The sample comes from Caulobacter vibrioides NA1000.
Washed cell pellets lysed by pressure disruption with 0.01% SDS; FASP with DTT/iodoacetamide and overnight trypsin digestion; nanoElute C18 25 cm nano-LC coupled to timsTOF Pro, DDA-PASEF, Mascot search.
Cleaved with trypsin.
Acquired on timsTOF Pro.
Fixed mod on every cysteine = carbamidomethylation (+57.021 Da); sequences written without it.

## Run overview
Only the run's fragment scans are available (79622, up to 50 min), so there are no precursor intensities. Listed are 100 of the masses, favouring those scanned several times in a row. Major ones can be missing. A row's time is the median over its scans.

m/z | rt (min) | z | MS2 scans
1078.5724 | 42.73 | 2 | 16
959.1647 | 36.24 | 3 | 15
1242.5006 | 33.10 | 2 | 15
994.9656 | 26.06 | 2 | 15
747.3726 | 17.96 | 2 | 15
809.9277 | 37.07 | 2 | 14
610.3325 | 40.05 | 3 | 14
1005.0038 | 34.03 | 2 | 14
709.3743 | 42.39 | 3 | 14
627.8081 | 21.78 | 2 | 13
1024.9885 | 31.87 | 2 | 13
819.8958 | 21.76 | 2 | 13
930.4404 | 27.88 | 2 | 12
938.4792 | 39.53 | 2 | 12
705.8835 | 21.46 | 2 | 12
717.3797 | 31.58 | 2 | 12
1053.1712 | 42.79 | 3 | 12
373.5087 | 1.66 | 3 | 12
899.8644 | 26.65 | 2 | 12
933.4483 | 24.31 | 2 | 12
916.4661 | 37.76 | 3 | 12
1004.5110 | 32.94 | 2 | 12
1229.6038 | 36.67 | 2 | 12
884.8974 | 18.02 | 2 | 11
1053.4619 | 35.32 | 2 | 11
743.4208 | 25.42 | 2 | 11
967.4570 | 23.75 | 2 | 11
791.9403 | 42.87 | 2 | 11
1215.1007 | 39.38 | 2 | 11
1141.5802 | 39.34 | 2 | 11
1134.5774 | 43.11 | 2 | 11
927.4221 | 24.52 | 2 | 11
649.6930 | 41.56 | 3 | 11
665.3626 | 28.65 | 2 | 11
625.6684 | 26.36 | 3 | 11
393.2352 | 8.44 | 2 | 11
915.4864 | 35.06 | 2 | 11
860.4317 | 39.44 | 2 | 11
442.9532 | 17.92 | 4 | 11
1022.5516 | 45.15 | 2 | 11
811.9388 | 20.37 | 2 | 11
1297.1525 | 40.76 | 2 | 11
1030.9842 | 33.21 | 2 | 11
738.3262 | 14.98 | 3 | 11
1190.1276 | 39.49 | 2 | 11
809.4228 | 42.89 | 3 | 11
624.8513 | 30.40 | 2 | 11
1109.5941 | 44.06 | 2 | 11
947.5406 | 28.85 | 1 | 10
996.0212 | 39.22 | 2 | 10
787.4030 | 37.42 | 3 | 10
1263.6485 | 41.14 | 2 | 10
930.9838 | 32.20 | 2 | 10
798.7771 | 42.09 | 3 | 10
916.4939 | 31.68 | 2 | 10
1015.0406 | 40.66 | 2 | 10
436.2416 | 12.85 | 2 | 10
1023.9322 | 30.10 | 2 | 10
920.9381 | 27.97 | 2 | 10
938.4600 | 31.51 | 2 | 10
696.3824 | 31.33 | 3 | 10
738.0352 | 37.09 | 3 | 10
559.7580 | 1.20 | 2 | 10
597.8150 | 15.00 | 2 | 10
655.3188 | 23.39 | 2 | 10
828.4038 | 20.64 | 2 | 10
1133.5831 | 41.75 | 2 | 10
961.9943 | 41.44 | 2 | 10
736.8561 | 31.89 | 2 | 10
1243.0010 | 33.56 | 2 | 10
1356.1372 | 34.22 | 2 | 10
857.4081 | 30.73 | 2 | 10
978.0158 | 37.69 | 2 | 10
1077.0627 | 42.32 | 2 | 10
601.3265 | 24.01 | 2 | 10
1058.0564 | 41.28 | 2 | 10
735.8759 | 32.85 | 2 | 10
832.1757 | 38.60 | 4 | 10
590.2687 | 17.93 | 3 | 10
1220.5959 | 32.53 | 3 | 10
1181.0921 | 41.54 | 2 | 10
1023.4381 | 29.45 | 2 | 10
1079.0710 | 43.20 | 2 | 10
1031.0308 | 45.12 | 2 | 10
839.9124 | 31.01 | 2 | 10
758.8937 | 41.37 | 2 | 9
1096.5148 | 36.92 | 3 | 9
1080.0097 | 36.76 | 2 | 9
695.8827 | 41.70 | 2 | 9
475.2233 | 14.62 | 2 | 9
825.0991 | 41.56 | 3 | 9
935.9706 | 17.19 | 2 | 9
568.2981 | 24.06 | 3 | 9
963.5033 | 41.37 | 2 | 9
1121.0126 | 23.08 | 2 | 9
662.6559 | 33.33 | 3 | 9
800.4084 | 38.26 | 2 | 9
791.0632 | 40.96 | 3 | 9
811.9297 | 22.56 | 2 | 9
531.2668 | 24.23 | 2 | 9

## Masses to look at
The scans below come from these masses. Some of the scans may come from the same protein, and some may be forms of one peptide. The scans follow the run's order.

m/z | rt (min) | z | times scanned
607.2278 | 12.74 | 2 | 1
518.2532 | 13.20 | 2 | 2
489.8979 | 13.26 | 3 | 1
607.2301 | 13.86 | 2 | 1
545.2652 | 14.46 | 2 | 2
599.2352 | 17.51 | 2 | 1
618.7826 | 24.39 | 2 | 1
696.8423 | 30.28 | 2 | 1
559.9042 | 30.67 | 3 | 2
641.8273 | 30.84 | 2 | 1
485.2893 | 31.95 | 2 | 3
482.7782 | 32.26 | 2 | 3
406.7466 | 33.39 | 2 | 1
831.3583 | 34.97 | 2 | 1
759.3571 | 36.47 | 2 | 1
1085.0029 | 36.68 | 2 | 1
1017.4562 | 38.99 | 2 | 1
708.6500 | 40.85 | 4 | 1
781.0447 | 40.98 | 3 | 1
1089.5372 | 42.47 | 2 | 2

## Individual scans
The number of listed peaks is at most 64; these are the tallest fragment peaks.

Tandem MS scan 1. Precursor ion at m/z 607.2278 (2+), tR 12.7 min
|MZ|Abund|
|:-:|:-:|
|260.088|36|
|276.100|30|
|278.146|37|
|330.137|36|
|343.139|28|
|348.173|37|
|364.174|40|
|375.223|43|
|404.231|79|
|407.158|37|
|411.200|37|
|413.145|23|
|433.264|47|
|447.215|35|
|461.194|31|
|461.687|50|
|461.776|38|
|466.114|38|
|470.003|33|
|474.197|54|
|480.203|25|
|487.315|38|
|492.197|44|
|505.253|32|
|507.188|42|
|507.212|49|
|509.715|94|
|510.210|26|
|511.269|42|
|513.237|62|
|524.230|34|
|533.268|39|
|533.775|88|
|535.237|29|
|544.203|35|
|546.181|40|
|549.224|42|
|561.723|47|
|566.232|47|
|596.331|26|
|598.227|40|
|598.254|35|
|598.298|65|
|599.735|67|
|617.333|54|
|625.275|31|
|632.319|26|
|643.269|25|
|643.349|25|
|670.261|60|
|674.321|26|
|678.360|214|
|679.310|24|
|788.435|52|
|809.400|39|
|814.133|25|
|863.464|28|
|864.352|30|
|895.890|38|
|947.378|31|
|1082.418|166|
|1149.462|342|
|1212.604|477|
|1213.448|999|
Labelled peaks: y4+ at 507.188 | y5+ at 670.261 | y7+ at 864.352 | y9+ at 1082.418 | b5+ at 544.203 | y3-NH3+ at 330.137 | y8-CH4SO+ at 947.378 | b5-CH4SO+ at 480.203 | b6-CH4SO+ at 643.269 | p-H2O++ at 598.227
Best match: MAM(+15.99)GHYCDGR
Match confidence: 80%
Next best: M(+15.99)AMGHYCDGR - 5%
Source protein: Metallophosphatase domain protein (CCNA_03353, A0A0H3CEN8)

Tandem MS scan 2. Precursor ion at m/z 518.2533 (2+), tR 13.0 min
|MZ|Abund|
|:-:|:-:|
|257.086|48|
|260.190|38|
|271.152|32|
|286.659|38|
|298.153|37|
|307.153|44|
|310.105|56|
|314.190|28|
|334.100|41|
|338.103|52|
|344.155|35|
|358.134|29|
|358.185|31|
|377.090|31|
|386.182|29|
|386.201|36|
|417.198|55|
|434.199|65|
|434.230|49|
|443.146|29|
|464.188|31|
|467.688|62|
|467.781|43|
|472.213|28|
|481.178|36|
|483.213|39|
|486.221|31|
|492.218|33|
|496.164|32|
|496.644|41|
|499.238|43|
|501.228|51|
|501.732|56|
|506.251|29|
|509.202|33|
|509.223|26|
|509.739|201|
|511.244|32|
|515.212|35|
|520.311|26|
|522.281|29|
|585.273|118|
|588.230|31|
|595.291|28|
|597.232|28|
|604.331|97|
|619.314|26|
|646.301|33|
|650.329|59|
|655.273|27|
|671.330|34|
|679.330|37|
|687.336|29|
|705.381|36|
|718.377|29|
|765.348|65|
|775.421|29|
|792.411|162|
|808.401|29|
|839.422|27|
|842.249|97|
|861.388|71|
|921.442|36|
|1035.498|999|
Labelled peaks: y5+ at 650.329 | y6+ at 765.348 | b2+ at 271.152 | b3+ at 386.182 | b5+ at 585.273 | b7+ at 861.388 | y3-NH3+ at 434.199 | a3+ at 358.185 | p-NH3++ at 509.739 | p+ at 1035.498
Best match: RNDQAFER
Match confidence: 95%
Next best: none found
Source protein: UvrABC system protein B (uvrB, A0A0H3CCA9)

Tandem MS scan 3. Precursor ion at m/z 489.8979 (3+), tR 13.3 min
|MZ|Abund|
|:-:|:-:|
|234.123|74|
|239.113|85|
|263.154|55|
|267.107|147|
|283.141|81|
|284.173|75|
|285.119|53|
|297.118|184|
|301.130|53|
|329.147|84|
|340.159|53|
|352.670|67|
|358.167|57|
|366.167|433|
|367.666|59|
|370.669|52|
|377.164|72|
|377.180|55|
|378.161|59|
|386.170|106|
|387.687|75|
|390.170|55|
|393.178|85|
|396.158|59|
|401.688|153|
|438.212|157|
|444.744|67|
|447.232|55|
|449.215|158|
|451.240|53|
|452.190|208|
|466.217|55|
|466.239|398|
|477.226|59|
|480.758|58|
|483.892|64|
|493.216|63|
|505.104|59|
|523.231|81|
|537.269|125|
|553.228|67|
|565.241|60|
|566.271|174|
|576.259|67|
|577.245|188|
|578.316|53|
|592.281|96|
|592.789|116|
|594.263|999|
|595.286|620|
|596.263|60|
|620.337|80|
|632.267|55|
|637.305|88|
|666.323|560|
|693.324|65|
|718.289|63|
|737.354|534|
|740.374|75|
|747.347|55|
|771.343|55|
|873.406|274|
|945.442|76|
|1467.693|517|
Labelled peaks: y4+ at 466.239 | y5+ at 595.286 | y6+ at 666.323 | y7+ at 737.354 | y9+ at 945.442 | y11++ at 537.269 | b2+ at 267.107 | b4+ at 452.190 | b5+ at 523.231 | b6+ at 594.263 | b7++ at 366.167 | b8++ at 401.688 | b9+ at 873.406 | y4-NH3+ at 449.215 | y12-H2O++ at 592.281 | b3-H2O+ at 377.164 | b6-H2O+ at 576.259 | b6-NH3+ at 577.245 | b10-NH3++ at 493.216 | a2+ at 239.113 | a6+ at 566.271 | p-H2O+++ at 483.892 | int AAEG at 329.147 | int EQGA at 386.170
Best match: HEQGAAHAAEGYAR
Match confidence: 99%
Next best: none found
Source protein: Acetolactate synthase (CCNA_02185, A0A0H3CA17)

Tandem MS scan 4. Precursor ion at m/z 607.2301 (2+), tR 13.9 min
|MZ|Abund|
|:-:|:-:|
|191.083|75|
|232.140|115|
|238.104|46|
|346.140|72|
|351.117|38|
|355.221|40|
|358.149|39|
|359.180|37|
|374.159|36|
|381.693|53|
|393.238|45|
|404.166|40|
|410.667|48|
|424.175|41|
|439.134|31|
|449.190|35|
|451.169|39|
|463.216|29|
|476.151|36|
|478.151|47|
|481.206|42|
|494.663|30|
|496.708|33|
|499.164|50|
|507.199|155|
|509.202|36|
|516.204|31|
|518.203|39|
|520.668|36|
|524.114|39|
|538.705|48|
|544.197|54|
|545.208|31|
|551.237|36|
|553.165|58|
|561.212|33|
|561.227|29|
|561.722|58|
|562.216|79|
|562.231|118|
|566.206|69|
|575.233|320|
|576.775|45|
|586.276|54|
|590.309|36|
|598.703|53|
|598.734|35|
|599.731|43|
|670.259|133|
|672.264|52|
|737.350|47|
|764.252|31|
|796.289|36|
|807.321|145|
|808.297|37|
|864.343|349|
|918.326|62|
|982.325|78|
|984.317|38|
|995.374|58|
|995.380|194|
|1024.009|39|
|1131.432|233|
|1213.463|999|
Labelled peaks: y2+ at 232.140 | y4+ at 507.199 | y5+ at 670.259 | y6+ at 807.321 | y6++ at 404.166 | y7+ at 864.343 | y8+ at 995.380 | b5+ at 544.197 | b8+ at 982.325 | b8-CH4SO+ at 918.326 | a2+ at 191.083 | a5+ at 516.204 | p-CH4SO++ at 575.233 | p+ at 1213.463 | int GHY at 358.149
Best match: M(+15.99)AMGHYCDGR
Match confidence: 98%
Next best: none found
Source protein: Metallophosphatase domain protein (CCNA_03353, A0A0H3CEN8)

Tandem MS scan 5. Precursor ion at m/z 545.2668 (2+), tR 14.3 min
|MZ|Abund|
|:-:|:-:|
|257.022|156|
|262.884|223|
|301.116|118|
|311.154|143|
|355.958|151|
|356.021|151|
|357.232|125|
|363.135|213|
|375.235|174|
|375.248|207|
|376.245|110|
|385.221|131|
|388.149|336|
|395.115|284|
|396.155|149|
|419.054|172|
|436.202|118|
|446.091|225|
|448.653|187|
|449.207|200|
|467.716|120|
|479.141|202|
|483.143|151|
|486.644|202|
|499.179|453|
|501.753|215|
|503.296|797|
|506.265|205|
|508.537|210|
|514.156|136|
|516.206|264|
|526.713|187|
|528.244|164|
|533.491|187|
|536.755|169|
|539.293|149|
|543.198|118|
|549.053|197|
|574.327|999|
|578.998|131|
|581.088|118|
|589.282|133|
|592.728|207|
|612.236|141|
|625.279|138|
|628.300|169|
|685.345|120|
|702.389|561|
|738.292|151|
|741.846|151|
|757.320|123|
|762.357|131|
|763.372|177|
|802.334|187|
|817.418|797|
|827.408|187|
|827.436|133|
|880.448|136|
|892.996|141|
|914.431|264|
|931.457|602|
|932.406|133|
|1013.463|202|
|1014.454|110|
Labelled peaks: y3+ at 375.235 | y4+ at 503.296 | y5+ at 574.327 | y6+ at 702.389 | y7+ at 817.418 | y8+ at 931.457 | y9++ at 501.753 | b4+ at 388.149 | b5+ at 516.206 | b8+ at 802.334 | y8-NH3+ at 914.431 | b5-NH3+ at 499.179 | p-NH3++ at 536.755 | int AND at 301.116
Best match: SANDQAQSLR
Match confidence: 99%
Next best: none found
Source protein: Methyl-accepting chemotaxis protein (CCNA_01465, A0A0H3C800)

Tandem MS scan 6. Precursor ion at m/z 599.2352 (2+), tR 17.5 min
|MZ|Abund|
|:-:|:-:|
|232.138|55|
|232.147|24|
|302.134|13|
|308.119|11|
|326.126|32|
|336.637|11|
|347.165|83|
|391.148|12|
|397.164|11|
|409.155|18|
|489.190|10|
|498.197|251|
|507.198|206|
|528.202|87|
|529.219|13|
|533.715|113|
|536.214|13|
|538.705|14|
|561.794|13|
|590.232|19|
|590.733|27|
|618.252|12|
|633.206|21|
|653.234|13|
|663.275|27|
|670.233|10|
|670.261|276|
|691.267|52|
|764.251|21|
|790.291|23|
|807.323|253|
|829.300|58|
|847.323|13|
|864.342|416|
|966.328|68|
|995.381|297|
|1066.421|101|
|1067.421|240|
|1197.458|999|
Compared with scan 4, this peptide measures about 15.99 Da lighter. Shared peaks include scan 4's y2+, y4+, y5+, y6+, y7+ and y8+. Moved by the same mass: that scan's b5+ to 528.202, b8+ to 966.328.
Labelled peaks: y2+ at 232.138 | y3+ at 347.165 | y4+ at 507.198 | y5+ at 670.261 | y6+ at 807.323 | y7+ at 864.342 | y8+ at 995.381 | y8++ at 498.197 | y9+ at 1066.421 | y9++ at 533.715 | b4+ at 391.148 | b5+ at 528.202 | b6+ at 691.267 | b8+ at 966.328 | y4-H2O+ at 489.190 | y5-NH3+ at 653.234 | y6-NH3+ at 790.291 | y7-NH3+ at 847.323 | a6+ at 663.275 | p-H2O++ at 590.232 | p+ at 1197.458 | int MGH at 326.126 | int AMGH at 397.164 | p-H2O++ iso1 at 590.733
Best match: MAMGHYCDGR
Match confidence: 99%
Next best: none found
Source protein: Metallophosphatase domain protein (CCNA_03353, A0A0H3CEN8)

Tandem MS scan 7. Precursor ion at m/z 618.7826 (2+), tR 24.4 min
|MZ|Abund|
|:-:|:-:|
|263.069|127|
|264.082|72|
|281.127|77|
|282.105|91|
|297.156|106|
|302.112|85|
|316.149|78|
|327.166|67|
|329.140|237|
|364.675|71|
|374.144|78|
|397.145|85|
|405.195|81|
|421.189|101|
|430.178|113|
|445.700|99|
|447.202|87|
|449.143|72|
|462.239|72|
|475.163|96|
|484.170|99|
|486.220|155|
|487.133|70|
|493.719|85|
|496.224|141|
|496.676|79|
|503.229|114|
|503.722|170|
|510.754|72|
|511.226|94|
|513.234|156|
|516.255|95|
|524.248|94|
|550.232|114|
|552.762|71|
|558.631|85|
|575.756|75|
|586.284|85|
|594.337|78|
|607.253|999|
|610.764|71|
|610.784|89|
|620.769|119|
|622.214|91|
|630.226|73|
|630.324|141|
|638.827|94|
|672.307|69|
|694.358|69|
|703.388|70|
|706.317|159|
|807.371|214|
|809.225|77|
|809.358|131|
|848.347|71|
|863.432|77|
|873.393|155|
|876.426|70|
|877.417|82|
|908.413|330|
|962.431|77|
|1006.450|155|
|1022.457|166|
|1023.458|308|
Labelled peaks: y3+ at 421.189 | y4+ at 550.232 | y5+ at 607.253 | y6+ at 706.317 | y7+ at 807.371 | y8+ at 908.413 | y9+ at 1022.457 | b3+ at 329.140 | y8-H2O++ at 445.700 | y9-NH3++ at 503.229 | y10-NH3++ at 552.762 | b5-H2O+ at 513.234
Best match: DVNTTVGEMDR
Match confidence: 99%
Next best: none found
Source protein: Methyl-accepting chemotaxis protein (CCNA_01465, A0A0H3C800)

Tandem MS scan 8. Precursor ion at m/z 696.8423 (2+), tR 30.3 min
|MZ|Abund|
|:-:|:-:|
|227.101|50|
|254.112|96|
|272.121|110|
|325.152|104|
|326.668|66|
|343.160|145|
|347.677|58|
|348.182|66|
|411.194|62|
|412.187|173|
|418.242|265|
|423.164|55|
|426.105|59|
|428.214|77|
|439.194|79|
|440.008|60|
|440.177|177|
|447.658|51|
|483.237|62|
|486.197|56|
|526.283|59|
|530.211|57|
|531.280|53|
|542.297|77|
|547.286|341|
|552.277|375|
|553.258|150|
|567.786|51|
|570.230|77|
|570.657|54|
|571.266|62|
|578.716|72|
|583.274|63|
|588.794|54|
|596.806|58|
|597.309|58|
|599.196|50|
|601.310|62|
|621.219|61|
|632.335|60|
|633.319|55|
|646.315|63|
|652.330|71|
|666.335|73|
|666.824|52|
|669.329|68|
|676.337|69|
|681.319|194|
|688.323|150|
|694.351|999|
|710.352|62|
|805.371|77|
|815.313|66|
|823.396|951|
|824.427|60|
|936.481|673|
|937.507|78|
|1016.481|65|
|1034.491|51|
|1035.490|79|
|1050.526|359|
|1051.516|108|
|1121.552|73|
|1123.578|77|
Labelled peaks: y4+ at 418.242 | y5+ at 547.286 | y6+ at 694.351 | y6++ at 347.677 | y7+ at 823.396 | y8+ at 936.481 | y9+ at 1050.526 | y10+ at 1121.552 | y11++ at 596.806 | b3+ at 272.121 | b4+ at 343.160 | y6-H2O+ at 676.337 | y7-H2O+ at 805.371 | b3-H2O+ at 254.112 | b4-H2O+ at 325.152 | b5-H2O+ at 439.194 | b5-NH3+ at 440.177 | b6-H2O+ at 552.277 | b6-NH3+ at 553.258 | b7-H2O+ at 681.319 | p-NH3++ at 688.323 | int ANLE at 428.214 | y11++ iso1 at 597.309
Best match: EAAANLEFETAAR
Match confidence: 99%
Next best: none found
Source protein: UvrABC system protein B (uvrB, A0A0H3CCA9)

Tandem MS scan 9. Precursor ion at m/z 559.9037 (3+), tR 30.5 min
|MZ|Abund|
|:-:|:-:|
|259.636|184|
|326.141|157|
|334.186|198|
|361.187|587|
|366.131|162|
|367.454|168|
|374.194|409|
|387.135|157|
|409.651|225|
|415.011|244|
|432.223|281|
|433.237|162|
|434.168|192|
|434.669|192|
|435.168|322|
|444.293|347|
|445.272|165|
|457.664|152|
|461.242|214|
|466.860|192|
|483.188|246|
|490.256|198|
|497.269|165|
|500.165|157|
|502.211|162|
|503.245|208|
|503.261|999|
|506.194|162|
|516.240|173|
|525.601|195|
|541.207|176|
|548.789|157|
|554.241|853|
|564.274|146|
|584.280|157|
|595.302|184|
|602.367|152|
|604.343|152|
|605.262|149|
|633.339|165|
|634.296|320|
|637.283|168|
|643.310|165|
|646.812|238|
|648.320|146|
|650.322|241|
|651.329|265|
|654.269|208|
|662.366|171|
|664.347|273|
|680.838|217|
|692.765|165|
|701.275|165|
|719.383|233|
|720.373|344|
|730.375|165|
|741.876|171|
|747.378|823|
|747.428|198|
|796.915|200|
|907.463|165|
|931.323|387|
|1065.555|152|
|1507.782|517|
Labelled peaks: y3+ at 361.187 | y4+ at 432.223 | y5+ at 503.261 | y6+ at 650.322 | y7+ at 747.378 | y7++ at 374.194 | b5+ at 554.241 | b6+ at 701.275 | b8+ at 931.323 | b6-CH4SO+ at 637.283
Best match: VHMDAM(+15.99)DDPFAAADR
Match confidence: 90%
Next best: VHM(+15.99)DAMDDPFAAADR - 10%
Source protein: Metallophosphatase domain protein (CCNA_03353, A0A0H3CEN8)

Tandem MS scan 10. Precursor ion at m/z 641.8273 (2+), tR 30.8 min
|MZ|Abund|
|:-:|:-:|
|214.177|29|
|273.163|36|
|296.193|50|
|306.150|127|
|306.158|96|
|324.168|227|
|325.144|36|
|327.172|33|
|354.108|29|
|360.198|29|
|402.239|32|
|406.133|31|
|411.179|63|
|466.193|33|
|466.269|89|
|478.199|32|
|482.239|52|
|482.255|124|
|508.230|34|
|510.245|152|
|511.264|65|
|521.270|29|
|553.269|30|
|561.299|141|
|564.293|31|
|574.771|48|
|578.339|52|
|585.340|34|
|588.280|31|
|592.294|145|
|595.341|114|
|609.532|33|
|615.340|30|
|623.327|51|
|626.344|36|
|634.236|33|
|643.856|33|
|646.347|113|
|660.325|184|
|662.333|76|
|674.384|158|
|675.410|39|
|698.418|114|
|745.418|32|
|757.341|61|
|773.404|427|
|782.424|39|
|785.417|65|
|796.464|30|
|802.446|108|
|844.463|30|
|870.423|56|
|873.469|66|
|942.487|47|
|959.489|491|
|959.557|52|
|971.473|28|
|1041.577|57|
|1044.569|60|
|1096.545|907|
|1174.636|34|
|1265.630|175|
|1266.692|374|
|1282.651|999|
Labelled peaks: y3+ at 360.198 | y5+ at 660.325 | y6+ at 773.404 | y7+ at 959.489 | y8+ at 1096.545 | y9++ at 592.294 | b3+ at 324.168 | b4+ at 510.245 | b5+ at 623.327 | b3-H2O+ at 306.158 | a4+ at 482.255 | p+ at 1282.651 | int SHW at 411.179
Best match: VSHWLWNQGR
Match confidence: 99%
Next best: none found
Source protein: Serine acetyltransferase (CCNA_02734, A0A0H3CBB9)

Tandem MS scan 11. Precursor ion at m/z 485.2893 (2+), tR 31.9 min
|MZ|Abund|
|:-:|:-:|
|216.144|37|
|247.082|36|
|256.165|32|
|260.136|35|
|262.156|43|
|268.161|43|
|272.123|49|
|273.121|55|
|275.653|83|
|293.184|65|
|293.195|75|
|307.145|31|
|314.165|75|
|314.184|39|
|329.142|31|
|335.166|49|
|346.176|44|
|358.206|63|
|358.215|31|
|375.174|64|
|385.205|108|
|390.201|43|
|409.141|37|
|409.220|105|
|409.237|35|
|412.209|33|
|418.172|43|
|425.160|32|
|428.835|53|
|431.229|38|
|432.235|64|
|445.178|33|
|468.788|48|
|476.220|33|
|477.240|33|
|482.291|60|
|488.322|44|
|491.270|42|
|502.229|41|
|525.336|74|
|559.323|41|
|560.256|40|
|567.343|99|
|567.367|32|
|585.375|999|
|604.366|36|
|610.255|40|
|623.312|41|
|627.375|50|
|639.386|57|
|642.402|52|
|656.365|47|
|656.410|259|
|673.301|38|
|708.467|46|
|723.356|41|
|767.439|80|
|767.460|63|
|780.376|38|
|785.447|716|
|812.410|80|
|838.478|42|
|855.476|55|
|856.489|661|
Labelled peaks: y4+ at 488.322 | y5+ at 585.375 | y5++ at 293.195 | y6+ at 656.410 | y7+ at 785.447 | y8+ at 856.489 | b3+ at 314.165 | b4+ at 385.205 | y3-NH3+ at 358.206 | y5-H2O+ at 567.367 | y6-NH3+ at 639.386 | y7-H2O+ at 767.439 | y8-H2O+ at 838.478 | int AEA at 272.123
Best match: IAEAPLSLR
Match confidence: 99%
Next best: none found
Source protein: Abi superfamily/CAAX amino terminal protease (CCNA_03885, A0A0H3IC28)

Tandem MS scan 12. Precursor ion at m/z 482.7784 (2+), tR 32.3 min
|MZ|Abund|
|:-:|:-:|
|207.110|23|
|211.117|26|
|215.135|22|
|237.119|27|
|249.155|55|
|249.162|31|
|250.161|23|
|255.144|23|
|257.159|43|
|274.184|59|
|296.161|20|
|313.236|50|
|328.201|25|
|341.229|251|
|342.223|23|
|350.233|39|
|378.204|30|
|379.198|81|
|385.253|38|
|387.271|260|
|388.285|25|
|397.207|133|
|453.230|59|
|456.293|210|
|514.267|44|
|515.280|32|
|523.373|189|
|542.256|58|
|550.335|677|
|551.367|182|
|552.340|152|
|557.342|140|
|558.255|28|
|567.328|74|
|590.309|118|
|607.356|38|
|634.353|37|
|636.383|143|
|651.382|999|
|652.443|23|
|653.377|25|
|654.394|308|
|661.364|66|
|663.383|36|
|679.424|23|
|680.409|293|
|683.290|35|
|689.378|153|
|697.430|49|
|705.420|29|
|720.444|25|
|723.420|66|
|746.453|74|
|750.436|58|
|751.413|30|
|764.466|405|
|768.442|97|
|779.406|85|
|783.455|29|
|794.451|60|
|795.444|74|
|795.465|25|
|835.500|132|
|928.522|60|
Labelled peaks: y2+ at 274.184 | y3+ at 387.271 | y4+ at 550.335 | y5+ at 651.382 | y6+ at 764.466 | y7+ at 835.500 | y2-NH3+ at 257.159 | y5-NH3+ at 634.353 | y6-H2O+ at 746.453 | b3-H2O+ at 296.161 | b4-H2O+ at 397.207 | int LTY at 378.204
Best match: EALTYIVR
Match confidence: 99%
Next best: none found
Source protein: Metallophosphatase domain protein (CCNA_03353, A0A0H3CEN8)

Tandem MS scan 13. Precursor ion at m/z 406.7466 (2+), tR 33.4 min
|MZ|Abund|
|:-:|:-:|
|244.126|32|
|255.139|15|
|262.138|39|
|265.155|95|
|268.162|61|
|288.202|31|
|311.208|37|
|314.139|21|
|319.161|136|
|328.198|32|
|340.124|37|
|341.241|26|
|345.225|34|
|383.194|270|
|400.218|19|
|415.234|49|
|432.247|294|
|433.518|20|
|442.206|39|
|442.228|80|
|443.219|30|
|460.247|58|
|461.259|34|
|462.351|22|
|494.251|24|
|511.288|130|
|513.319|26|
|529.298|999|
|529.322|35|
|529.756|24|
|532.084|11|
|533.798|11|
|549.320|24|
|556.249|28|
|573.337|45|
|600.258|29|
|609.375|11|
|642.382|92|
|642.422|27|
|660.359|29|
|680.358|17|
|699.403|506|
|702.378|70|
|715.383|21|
Labelled peaks: y2+ at 262.138 | y3+ at 319.161 | y4+ at 432.247 | y5+ at 529.298 | y5++ at 265.155 | y6+ at 642.382 | y7+ at 699.403 | y2-H2O+ at 244.126 | y5-H2O+ at 511.288 | int PLGD at 383.194
Best match: LGLPLGDK
Match confidence: 99%
Next best: none found
Source protein: Abi superfamily/CAAX amino terminal protease (CCNA_03885, A0A0H3IC28)

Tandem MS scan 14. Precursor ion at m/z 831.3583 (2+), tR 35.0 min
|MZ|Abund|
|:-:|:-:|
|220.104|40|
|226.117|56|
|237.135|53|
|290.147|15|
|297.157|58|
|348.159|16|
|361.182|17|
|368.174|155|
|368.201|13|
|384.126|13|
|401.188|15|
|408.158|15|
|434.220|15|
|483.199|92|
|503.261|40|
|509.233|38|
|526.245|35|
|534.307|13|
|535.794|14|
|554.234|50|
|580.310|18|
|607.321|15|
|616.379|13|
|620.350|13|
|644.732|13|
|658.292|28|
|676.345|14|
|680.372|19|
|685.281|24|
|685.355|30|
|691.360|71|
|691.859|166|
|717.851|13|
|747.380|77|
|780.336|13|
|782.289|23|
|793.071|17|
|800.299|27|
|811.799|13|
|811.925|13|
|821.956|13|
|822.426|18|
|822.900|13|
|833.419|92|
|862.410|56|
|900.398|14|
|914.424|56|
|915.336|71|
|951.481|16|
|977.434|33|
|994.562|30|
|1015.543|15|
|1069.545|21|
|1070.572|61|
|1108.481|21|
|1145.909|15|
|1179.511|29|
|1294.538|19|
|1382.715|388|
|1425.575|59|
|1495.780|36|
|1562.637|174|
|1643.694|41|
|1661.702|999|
Against scan 9, this peptide measures about 15.99 Da lighter. Recurring here: scan 9's b5+, y3+, y5+ and y7+. Shifted by that mass: that scan's b6+ to 685.281, b8+ to 915.336.
Labelled peaks: y2+ at 290.147 | y3+ at 361.182 | y5+ at 503.261 | y7+ at 747.380 | y8+ at 862.410 | y9+ at 977.434 | y10+ at 1108.481 | y11+ at 1179.511 | y12+ at 1294.538 | y13+ at 1425.575 | y14+ at 1562.637 | b2+ at 237.135 | b3+ at 368.174 | b4+ at 483.199 | b5+ at 554.234 | b6+ at 685.281 | b7+ at 800.299 | b8+ at 915.336 | b7-H2O+ at 782.289 | a5+ at 526.245 | p+ at 1661.702
Best match: VHMDAMDDPFAAADR
Match confidence: 99%
Next best: none found
Source protein: Metallophosphatase domain protein (CCNA_03353, A0A0H3CEN8)

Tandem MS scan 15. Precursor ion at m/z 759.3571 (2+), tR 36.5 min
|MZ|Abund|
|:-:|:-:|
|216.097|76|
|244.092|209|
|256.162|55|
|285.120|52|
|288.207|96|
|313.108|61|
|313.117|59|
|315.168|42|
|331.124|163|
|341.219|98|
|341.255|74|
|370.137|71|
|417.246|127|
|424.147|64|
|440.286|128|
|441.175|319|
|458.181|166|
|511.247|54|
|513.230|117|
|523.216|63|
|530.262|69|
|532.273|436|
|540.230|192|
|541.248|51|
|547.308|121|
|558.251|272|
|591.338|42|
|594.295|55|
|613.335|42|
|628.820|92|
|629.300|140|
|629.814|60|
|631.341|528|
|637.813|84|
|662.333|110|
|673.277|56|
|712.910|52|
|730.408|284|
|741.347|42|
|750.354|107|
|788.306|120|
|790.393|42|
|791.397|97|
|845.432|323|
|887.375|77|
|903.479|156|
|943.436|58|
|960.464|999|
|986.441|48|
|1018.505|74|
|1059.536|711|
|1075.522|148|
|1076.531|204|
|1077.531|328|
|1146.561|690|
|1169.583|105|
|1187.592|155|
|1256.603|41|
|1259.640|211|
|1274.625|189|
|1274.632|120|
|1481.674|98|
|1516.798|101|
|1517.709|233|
Labelled peaks: y2+ at 288.207 | y3+ at 417.246 | y4+ at 532.273 | y5+ at 631.341 | y6+ at 730.408 | y7+ at 845.432 | y8+ at 960.464 | y9+ at 1059.536 | y9++ at 530.262 | y10+ at 1187.592 | y10++ at 594.295 | y11+ at 1274.625 | y11++ at 637.813 | b3+ at 244.092 | b4+ at 331.124 | b6+ at 558.251 | b7+ at 673.277 | b8+ at 788.306 | b9+ at 887.375 | b10+ at 986.441 | y5-H2O+ at 613.335 | y8-NH3+ at 943.436 | y10-H2O+ at 1169.583 | y11-H2O+ at 1256.603 | y11-NH3++ at 629.300 | b4-H2O+ at 313.117 | b5-H2O+ at 441.175 | a3+ at 216.097 | p-H2O++ at 750.354 | p+ at 1517.709 | int SQV at 315.168
Best match: DGASQVDDVVDEIR
Match confidence: 99%
Next best: none found
Source protein: UvrABC system protein B (uvrB, A0A0H3CCA9)
Probable co-eluting peptide: VGVIAGDLQDAESLK, charge 2, m/z 757.91; its peaks: b5+ at 440.286 | y5+ at 547.308 | y6+ at 662.333 | y7+ at 790.393 | y8+ at 903.479 | y9+ at 1018.505 | y10+ at 1075.522 | y11+ at 1146.561 | y12+ at 1259.640

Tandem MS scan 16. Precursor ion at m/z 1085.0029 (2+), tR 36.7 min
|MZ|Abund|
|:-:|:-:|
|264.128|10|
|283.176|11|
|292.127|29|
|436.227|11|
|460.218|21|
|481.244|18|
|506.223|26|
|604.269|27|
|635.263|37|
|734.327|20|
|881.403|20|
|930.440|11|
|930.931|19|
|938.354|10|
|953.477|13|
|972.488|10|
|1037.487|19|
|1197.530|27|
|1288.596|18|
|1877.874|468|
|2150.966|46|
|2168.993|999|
Labelled peaks: y4+ at 506.223 | y5+ at 635.263 | y6+ at 734.327 | y7+ at 881.403 | y9+ at 1037.487 | y10+ at 1197.530 | y18+ at 1877.874 | b2+ at 292.127 | b4+ at 460.218 | b6+ at 604.269 | b10+ at 972.488 | b13+ at 1288.596 | y18-H2O++ at 930.440 | y18-NH3++ at 930.931 | p+ at 2168.993
Best match: YQPASGPATVCGVFVETDDR
Match confidence: 90%
Next best: none found
Source protein: Metallophosphatase domain protein (CCNA_03353, A0A0H3CEN8)

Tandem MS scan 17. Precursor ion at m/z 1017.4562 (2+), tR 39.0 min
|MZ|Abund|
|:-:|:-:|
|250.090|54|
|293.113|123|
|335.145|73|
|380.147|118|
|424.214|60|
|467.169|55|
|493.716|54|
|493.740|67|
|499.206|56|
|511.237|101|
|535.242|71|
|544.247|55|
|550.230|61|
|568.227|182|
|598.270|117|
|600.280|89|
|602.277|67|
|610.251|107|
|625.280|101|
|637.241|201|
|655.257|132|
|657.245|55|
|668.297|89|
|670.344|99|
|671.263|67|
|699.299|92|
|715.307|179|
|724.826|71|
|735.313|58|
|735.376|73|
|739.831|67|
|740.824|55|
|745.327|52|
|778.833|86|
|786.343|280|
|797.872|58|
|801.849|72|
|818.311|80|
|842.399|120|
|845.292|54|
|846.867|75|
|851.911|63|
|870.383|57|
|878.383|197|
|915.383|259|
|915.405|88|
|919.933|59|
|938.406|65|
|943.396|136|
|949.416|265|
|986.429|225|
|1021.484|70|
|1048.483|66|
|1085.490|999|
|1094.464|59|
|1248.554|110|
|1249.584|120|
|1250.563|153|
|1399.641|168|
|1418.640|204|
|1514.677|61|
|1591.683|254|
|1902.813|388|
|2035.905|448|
Labelled peaks: y4+ at 511.237 | y5+ at 598.270 | y8+ at 949.416 | y9+ at 1048.483 | b6+ at 715.307 | b7+ at 786.343 | b8+ at 915.383 | b9+ at 986.429 | b9++ at 493.716 | b10+ at 1085.490 | b11+ at 1248.554 | b12++ at 668.297 | b17+ at 1902.813 | b13-H2O+ at 1418.640 | b16-H2O++ at 878.383 | int YE at 293.113 | int SYE at 380.147
Best match: TM(+15.99)DHTLAEAVYSTSSYEI
Match confidence: 99%
Next best: none found
Source protein: Serine acetyltransferase (CCNA_02734, A0A0H3CBB9)

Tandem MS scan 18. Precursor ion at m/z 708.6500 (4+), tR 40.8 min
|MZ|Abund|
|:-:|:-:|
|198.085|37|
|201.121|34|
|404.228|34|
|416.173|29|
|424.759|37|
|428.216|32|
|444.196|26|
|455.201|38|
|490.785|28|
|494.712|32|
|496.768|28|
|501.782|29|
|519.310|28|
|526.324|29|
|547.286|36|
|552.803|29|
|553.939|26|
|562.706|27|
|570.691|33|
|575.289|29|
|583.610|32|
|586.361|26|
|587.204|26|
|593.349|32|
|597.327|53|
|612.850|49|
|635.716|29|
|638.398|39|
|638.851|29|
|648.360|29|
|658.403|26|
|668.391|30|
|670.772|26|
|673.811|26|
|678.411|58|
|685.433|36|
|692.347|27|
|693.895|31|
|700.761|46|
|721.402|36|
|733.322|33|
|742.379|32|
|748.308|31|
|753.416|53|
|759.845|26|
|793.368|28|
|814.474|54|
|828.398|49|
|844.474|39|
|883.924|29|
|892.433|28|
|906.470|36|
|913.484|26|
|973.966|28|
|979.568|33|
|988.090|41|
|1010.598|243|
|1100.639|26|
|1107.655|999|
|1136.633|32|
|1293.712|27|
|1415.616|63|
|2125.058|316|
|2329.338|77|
Labelled peaks: y5+ at 586.361 | y6+ at 685.433 | y7+ at 814.474 | y9+ at 1010.598 | y10+ at 1107.655 | y12++ at 668.391 | y18+++ at 658.403 | y20++ at 1100.639 | y21+ at 2329.338 | int AEQV at 428.216 | int PTGLID at 597.327
Best match: AGGVFAEQVIRPTGLIDPPVEVRPVSK
Match confidence: 90%
Next best: none found
Source protein: UvrABC system protein B (uvrB, A0A0H3CCA9)

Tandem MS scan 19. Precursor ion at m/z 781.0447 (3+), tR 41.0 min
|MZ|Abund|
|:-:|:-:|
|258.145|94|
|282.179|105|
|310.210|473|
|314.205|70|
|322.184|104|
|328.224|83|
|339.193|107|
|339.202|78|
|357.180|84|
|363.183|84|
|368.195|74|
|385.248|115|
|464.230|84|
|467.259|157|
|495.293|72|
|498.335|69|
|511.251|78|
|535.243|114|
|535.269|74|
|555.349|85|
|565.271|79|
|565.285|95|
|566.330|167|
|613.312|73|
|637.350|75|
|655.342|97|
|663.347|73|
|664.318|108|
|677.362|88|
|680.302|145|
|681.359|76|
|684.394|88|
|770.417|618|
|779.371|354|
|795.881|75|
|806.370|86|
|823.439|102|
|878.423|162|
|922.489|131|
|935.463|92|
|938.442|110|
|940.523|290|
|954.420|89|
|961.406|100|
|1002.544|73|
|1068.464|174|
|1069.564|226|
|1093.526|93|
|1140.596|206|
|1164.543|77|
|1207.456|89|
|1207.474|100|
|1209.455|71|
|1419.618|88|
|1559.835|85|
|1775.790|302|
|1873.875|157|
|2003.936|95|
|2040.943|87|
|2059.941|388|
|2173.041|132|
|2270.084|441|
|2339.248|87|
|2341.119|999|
Labelled peaks: y3+ at 363.183 | y4+ at 464.230 | y5+ at 535.269 | y6+ at 664.318 | y8+ at 961.406 | y10+ at 1207.474 | y12+ at 1419.618 | y16+ at 1775.790 | y19+ at 2059.941 | y20+ at 2173.041 | y21+ at 2270.084 | b3+ at 282.179 | b4+ at 339.202 | b5+ at 467.259 | b6+ at 566.330 | b9+ at 823.439 | b10+ at 922.489 | y2-H2O+ at 258.145 | p+ at 2341.119 | int PLGQV at 495.293
Best match: APLGQVADAVIVDMHCEATSEK
Match confidence: 99%
Next best: none found
Source protein: Metallophosphatase domain protein (CCNA_03353, A0A0H3CEN8)

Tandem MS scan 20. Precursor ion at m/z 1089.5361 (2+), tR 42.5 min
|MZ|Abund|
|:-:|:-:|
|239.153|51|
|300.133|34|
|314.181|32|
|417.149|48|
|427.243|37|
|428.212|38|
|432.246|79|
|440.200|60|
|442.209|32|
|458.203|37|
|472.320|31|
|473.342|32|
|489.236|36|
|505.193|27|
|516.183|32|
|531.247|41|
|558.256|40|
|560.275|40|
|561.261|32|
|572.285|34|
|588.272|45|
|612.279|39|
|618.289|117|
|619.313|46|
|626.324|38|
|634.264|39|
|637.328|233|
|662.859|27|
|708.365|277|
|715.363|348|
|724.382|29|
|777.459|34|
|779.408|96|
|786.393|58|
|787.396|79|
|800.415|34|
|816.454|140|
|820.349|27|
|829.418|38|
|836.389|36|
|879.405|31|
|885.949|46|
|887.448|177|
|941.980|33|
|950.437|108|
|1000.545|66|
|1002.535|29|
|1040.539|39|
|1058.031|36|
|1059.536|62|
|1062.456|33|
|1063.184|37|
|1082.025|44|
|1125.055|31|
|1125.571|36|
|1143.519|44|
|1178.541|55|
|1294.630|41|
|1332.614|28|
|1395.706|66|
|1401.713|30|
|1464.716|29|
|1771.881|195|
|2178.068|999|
Labelled peaks: y4+ at 432.246 | y7+ at 715.363 | y8+ at 786.393 | y9+ at 887.448 | y10+ at 1000.545 | b4+ at 489.236 | b5+ at 618.289 | b7+ at 836.389 | b8+ at 950.437 | b10+ at 1178.541 | y14-H2O+ at 1395.706 | b9-NH3+ at 1062.456 | p+ at 2178.068
Best match: LM(+15.99)DLEFANEVLTAPGEAVDK
Match confidence: 90%
Next best: none found
Source protein: UvrABC system protein B (uvrB, A0A0H3CCA9)

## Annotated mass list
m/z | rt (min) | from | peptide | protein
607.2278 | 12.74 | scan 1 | MAM(+15.99)GHYCDGR (site uncertain) | Metallophosphatase domain protein (A0A0H3CEN8)
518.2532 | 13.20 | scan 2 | RNDQAFER | uvrB
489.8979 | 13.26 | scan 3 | HEQGAAHAAEGYAR | Acetolactate synthase (A0A0H3CA17)
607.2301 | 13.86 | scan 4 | M(+15.99)AMGHYCDGR | Metallophosphatase domain protein (A0A0H3CEN8)
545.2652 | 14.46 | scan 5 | SANDQAQSLR | Methyl-accepting chemotaxis protein (A0A0H3C800)
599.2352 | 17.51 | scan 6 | MAMGHYCDGR | Metallophosphatase domain protein (A0A0H3CEN8)
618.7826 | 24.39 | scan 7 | DVNTTVGEMDR | Methyl-accepting chemotaxis protein (A0A0H3C800)
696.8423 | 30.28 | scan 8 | EAAANLEFETAAR | uvrB
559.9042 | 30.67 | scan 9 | VHMDAM(+15.99)DDPFAAADR (site uncertain) | Metallophosphatase domain protein (A0A0H3CEN8)
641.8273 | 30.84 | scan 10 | VSHWLWNQGR | Serine acetyltransferase (A0A0H3CBB9)
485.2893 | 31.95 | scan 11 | IAEAPLSLR | Abi superfamily/CAAX amino terminal protease (A0A0H3IC28)
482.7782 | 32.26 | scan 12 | EALTYIVR | Metallophosphatase domain protein (A0A0H3CEN8)
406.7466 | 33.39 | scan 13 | LGLPLGDK | Abi superfamily/CAAX amino terminal protease (A0A0H3IC28)
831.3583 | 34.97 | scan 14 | VHMDAMDDPFAAADR | Metallophosphatase domain protein (A0A0H3CEN8)
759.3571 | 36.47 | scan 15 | DGASQVDDVVDEIR | uvrB
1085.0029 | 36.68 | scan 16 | YQPASGPATVCGVFVETDDR | Metallophosphatase domain protein (A0A0H3CEN8)
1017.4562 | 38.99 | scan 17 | TM(+15.99)DHTLAEAVYSTSSYEI | Serine acetyltransferase (A0A0H3CBB9)
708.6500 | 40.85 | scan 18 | AGGVFAEQVIRPTGLIDPPVEVRPVSK | uvrB
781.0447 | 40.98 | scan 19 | APLGQVADAVIVDMHCEATSEK | Metallophosphatase domain protein (A0A0H3CEN8)
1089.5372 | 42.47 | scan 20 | LM(+15.99)DLEFANEVLTAPGEAVDK | uvrB

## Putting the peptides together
- Scans 1, 4, 6, 9, 12, 14, 16 and 19: 5 peptides of Metallophosphatase domain protein (CCNA_03353, A0A0H3CEN8). These scans cover residues 78-85, 126-140, 145-176 and 235-254 of its 277 residues.
- Scans 2, 8, 15, 18 and 20: 5 peptides of UvrABC system protein B (uvrB, A0A0H3CCA9). These scans cover residues 225-232, 446-486, 685-697 and 707-726 of its 749 residues.
- Scans 5 and 7: 2 peptides of Methyl-accepting chemotaxis protein (CCNA_01465, A0A0H3C800). These scans cover residues 464-484 of its 531 residues.
- Scans 10 and 17: 2 peptides of Serine acetyltransferase (CCNA_02734, A0A0H3CBB9). These scans cover residues 134-143 and 273-290 of its 290 residues.
- Scans 11 and 13: 2 peptides of Abi superfamily/CAAX amino terminal protease (CCNA_03885, A0A0H3IC28). These scans cover residues 94-101 and 107-115 of its 216 residues.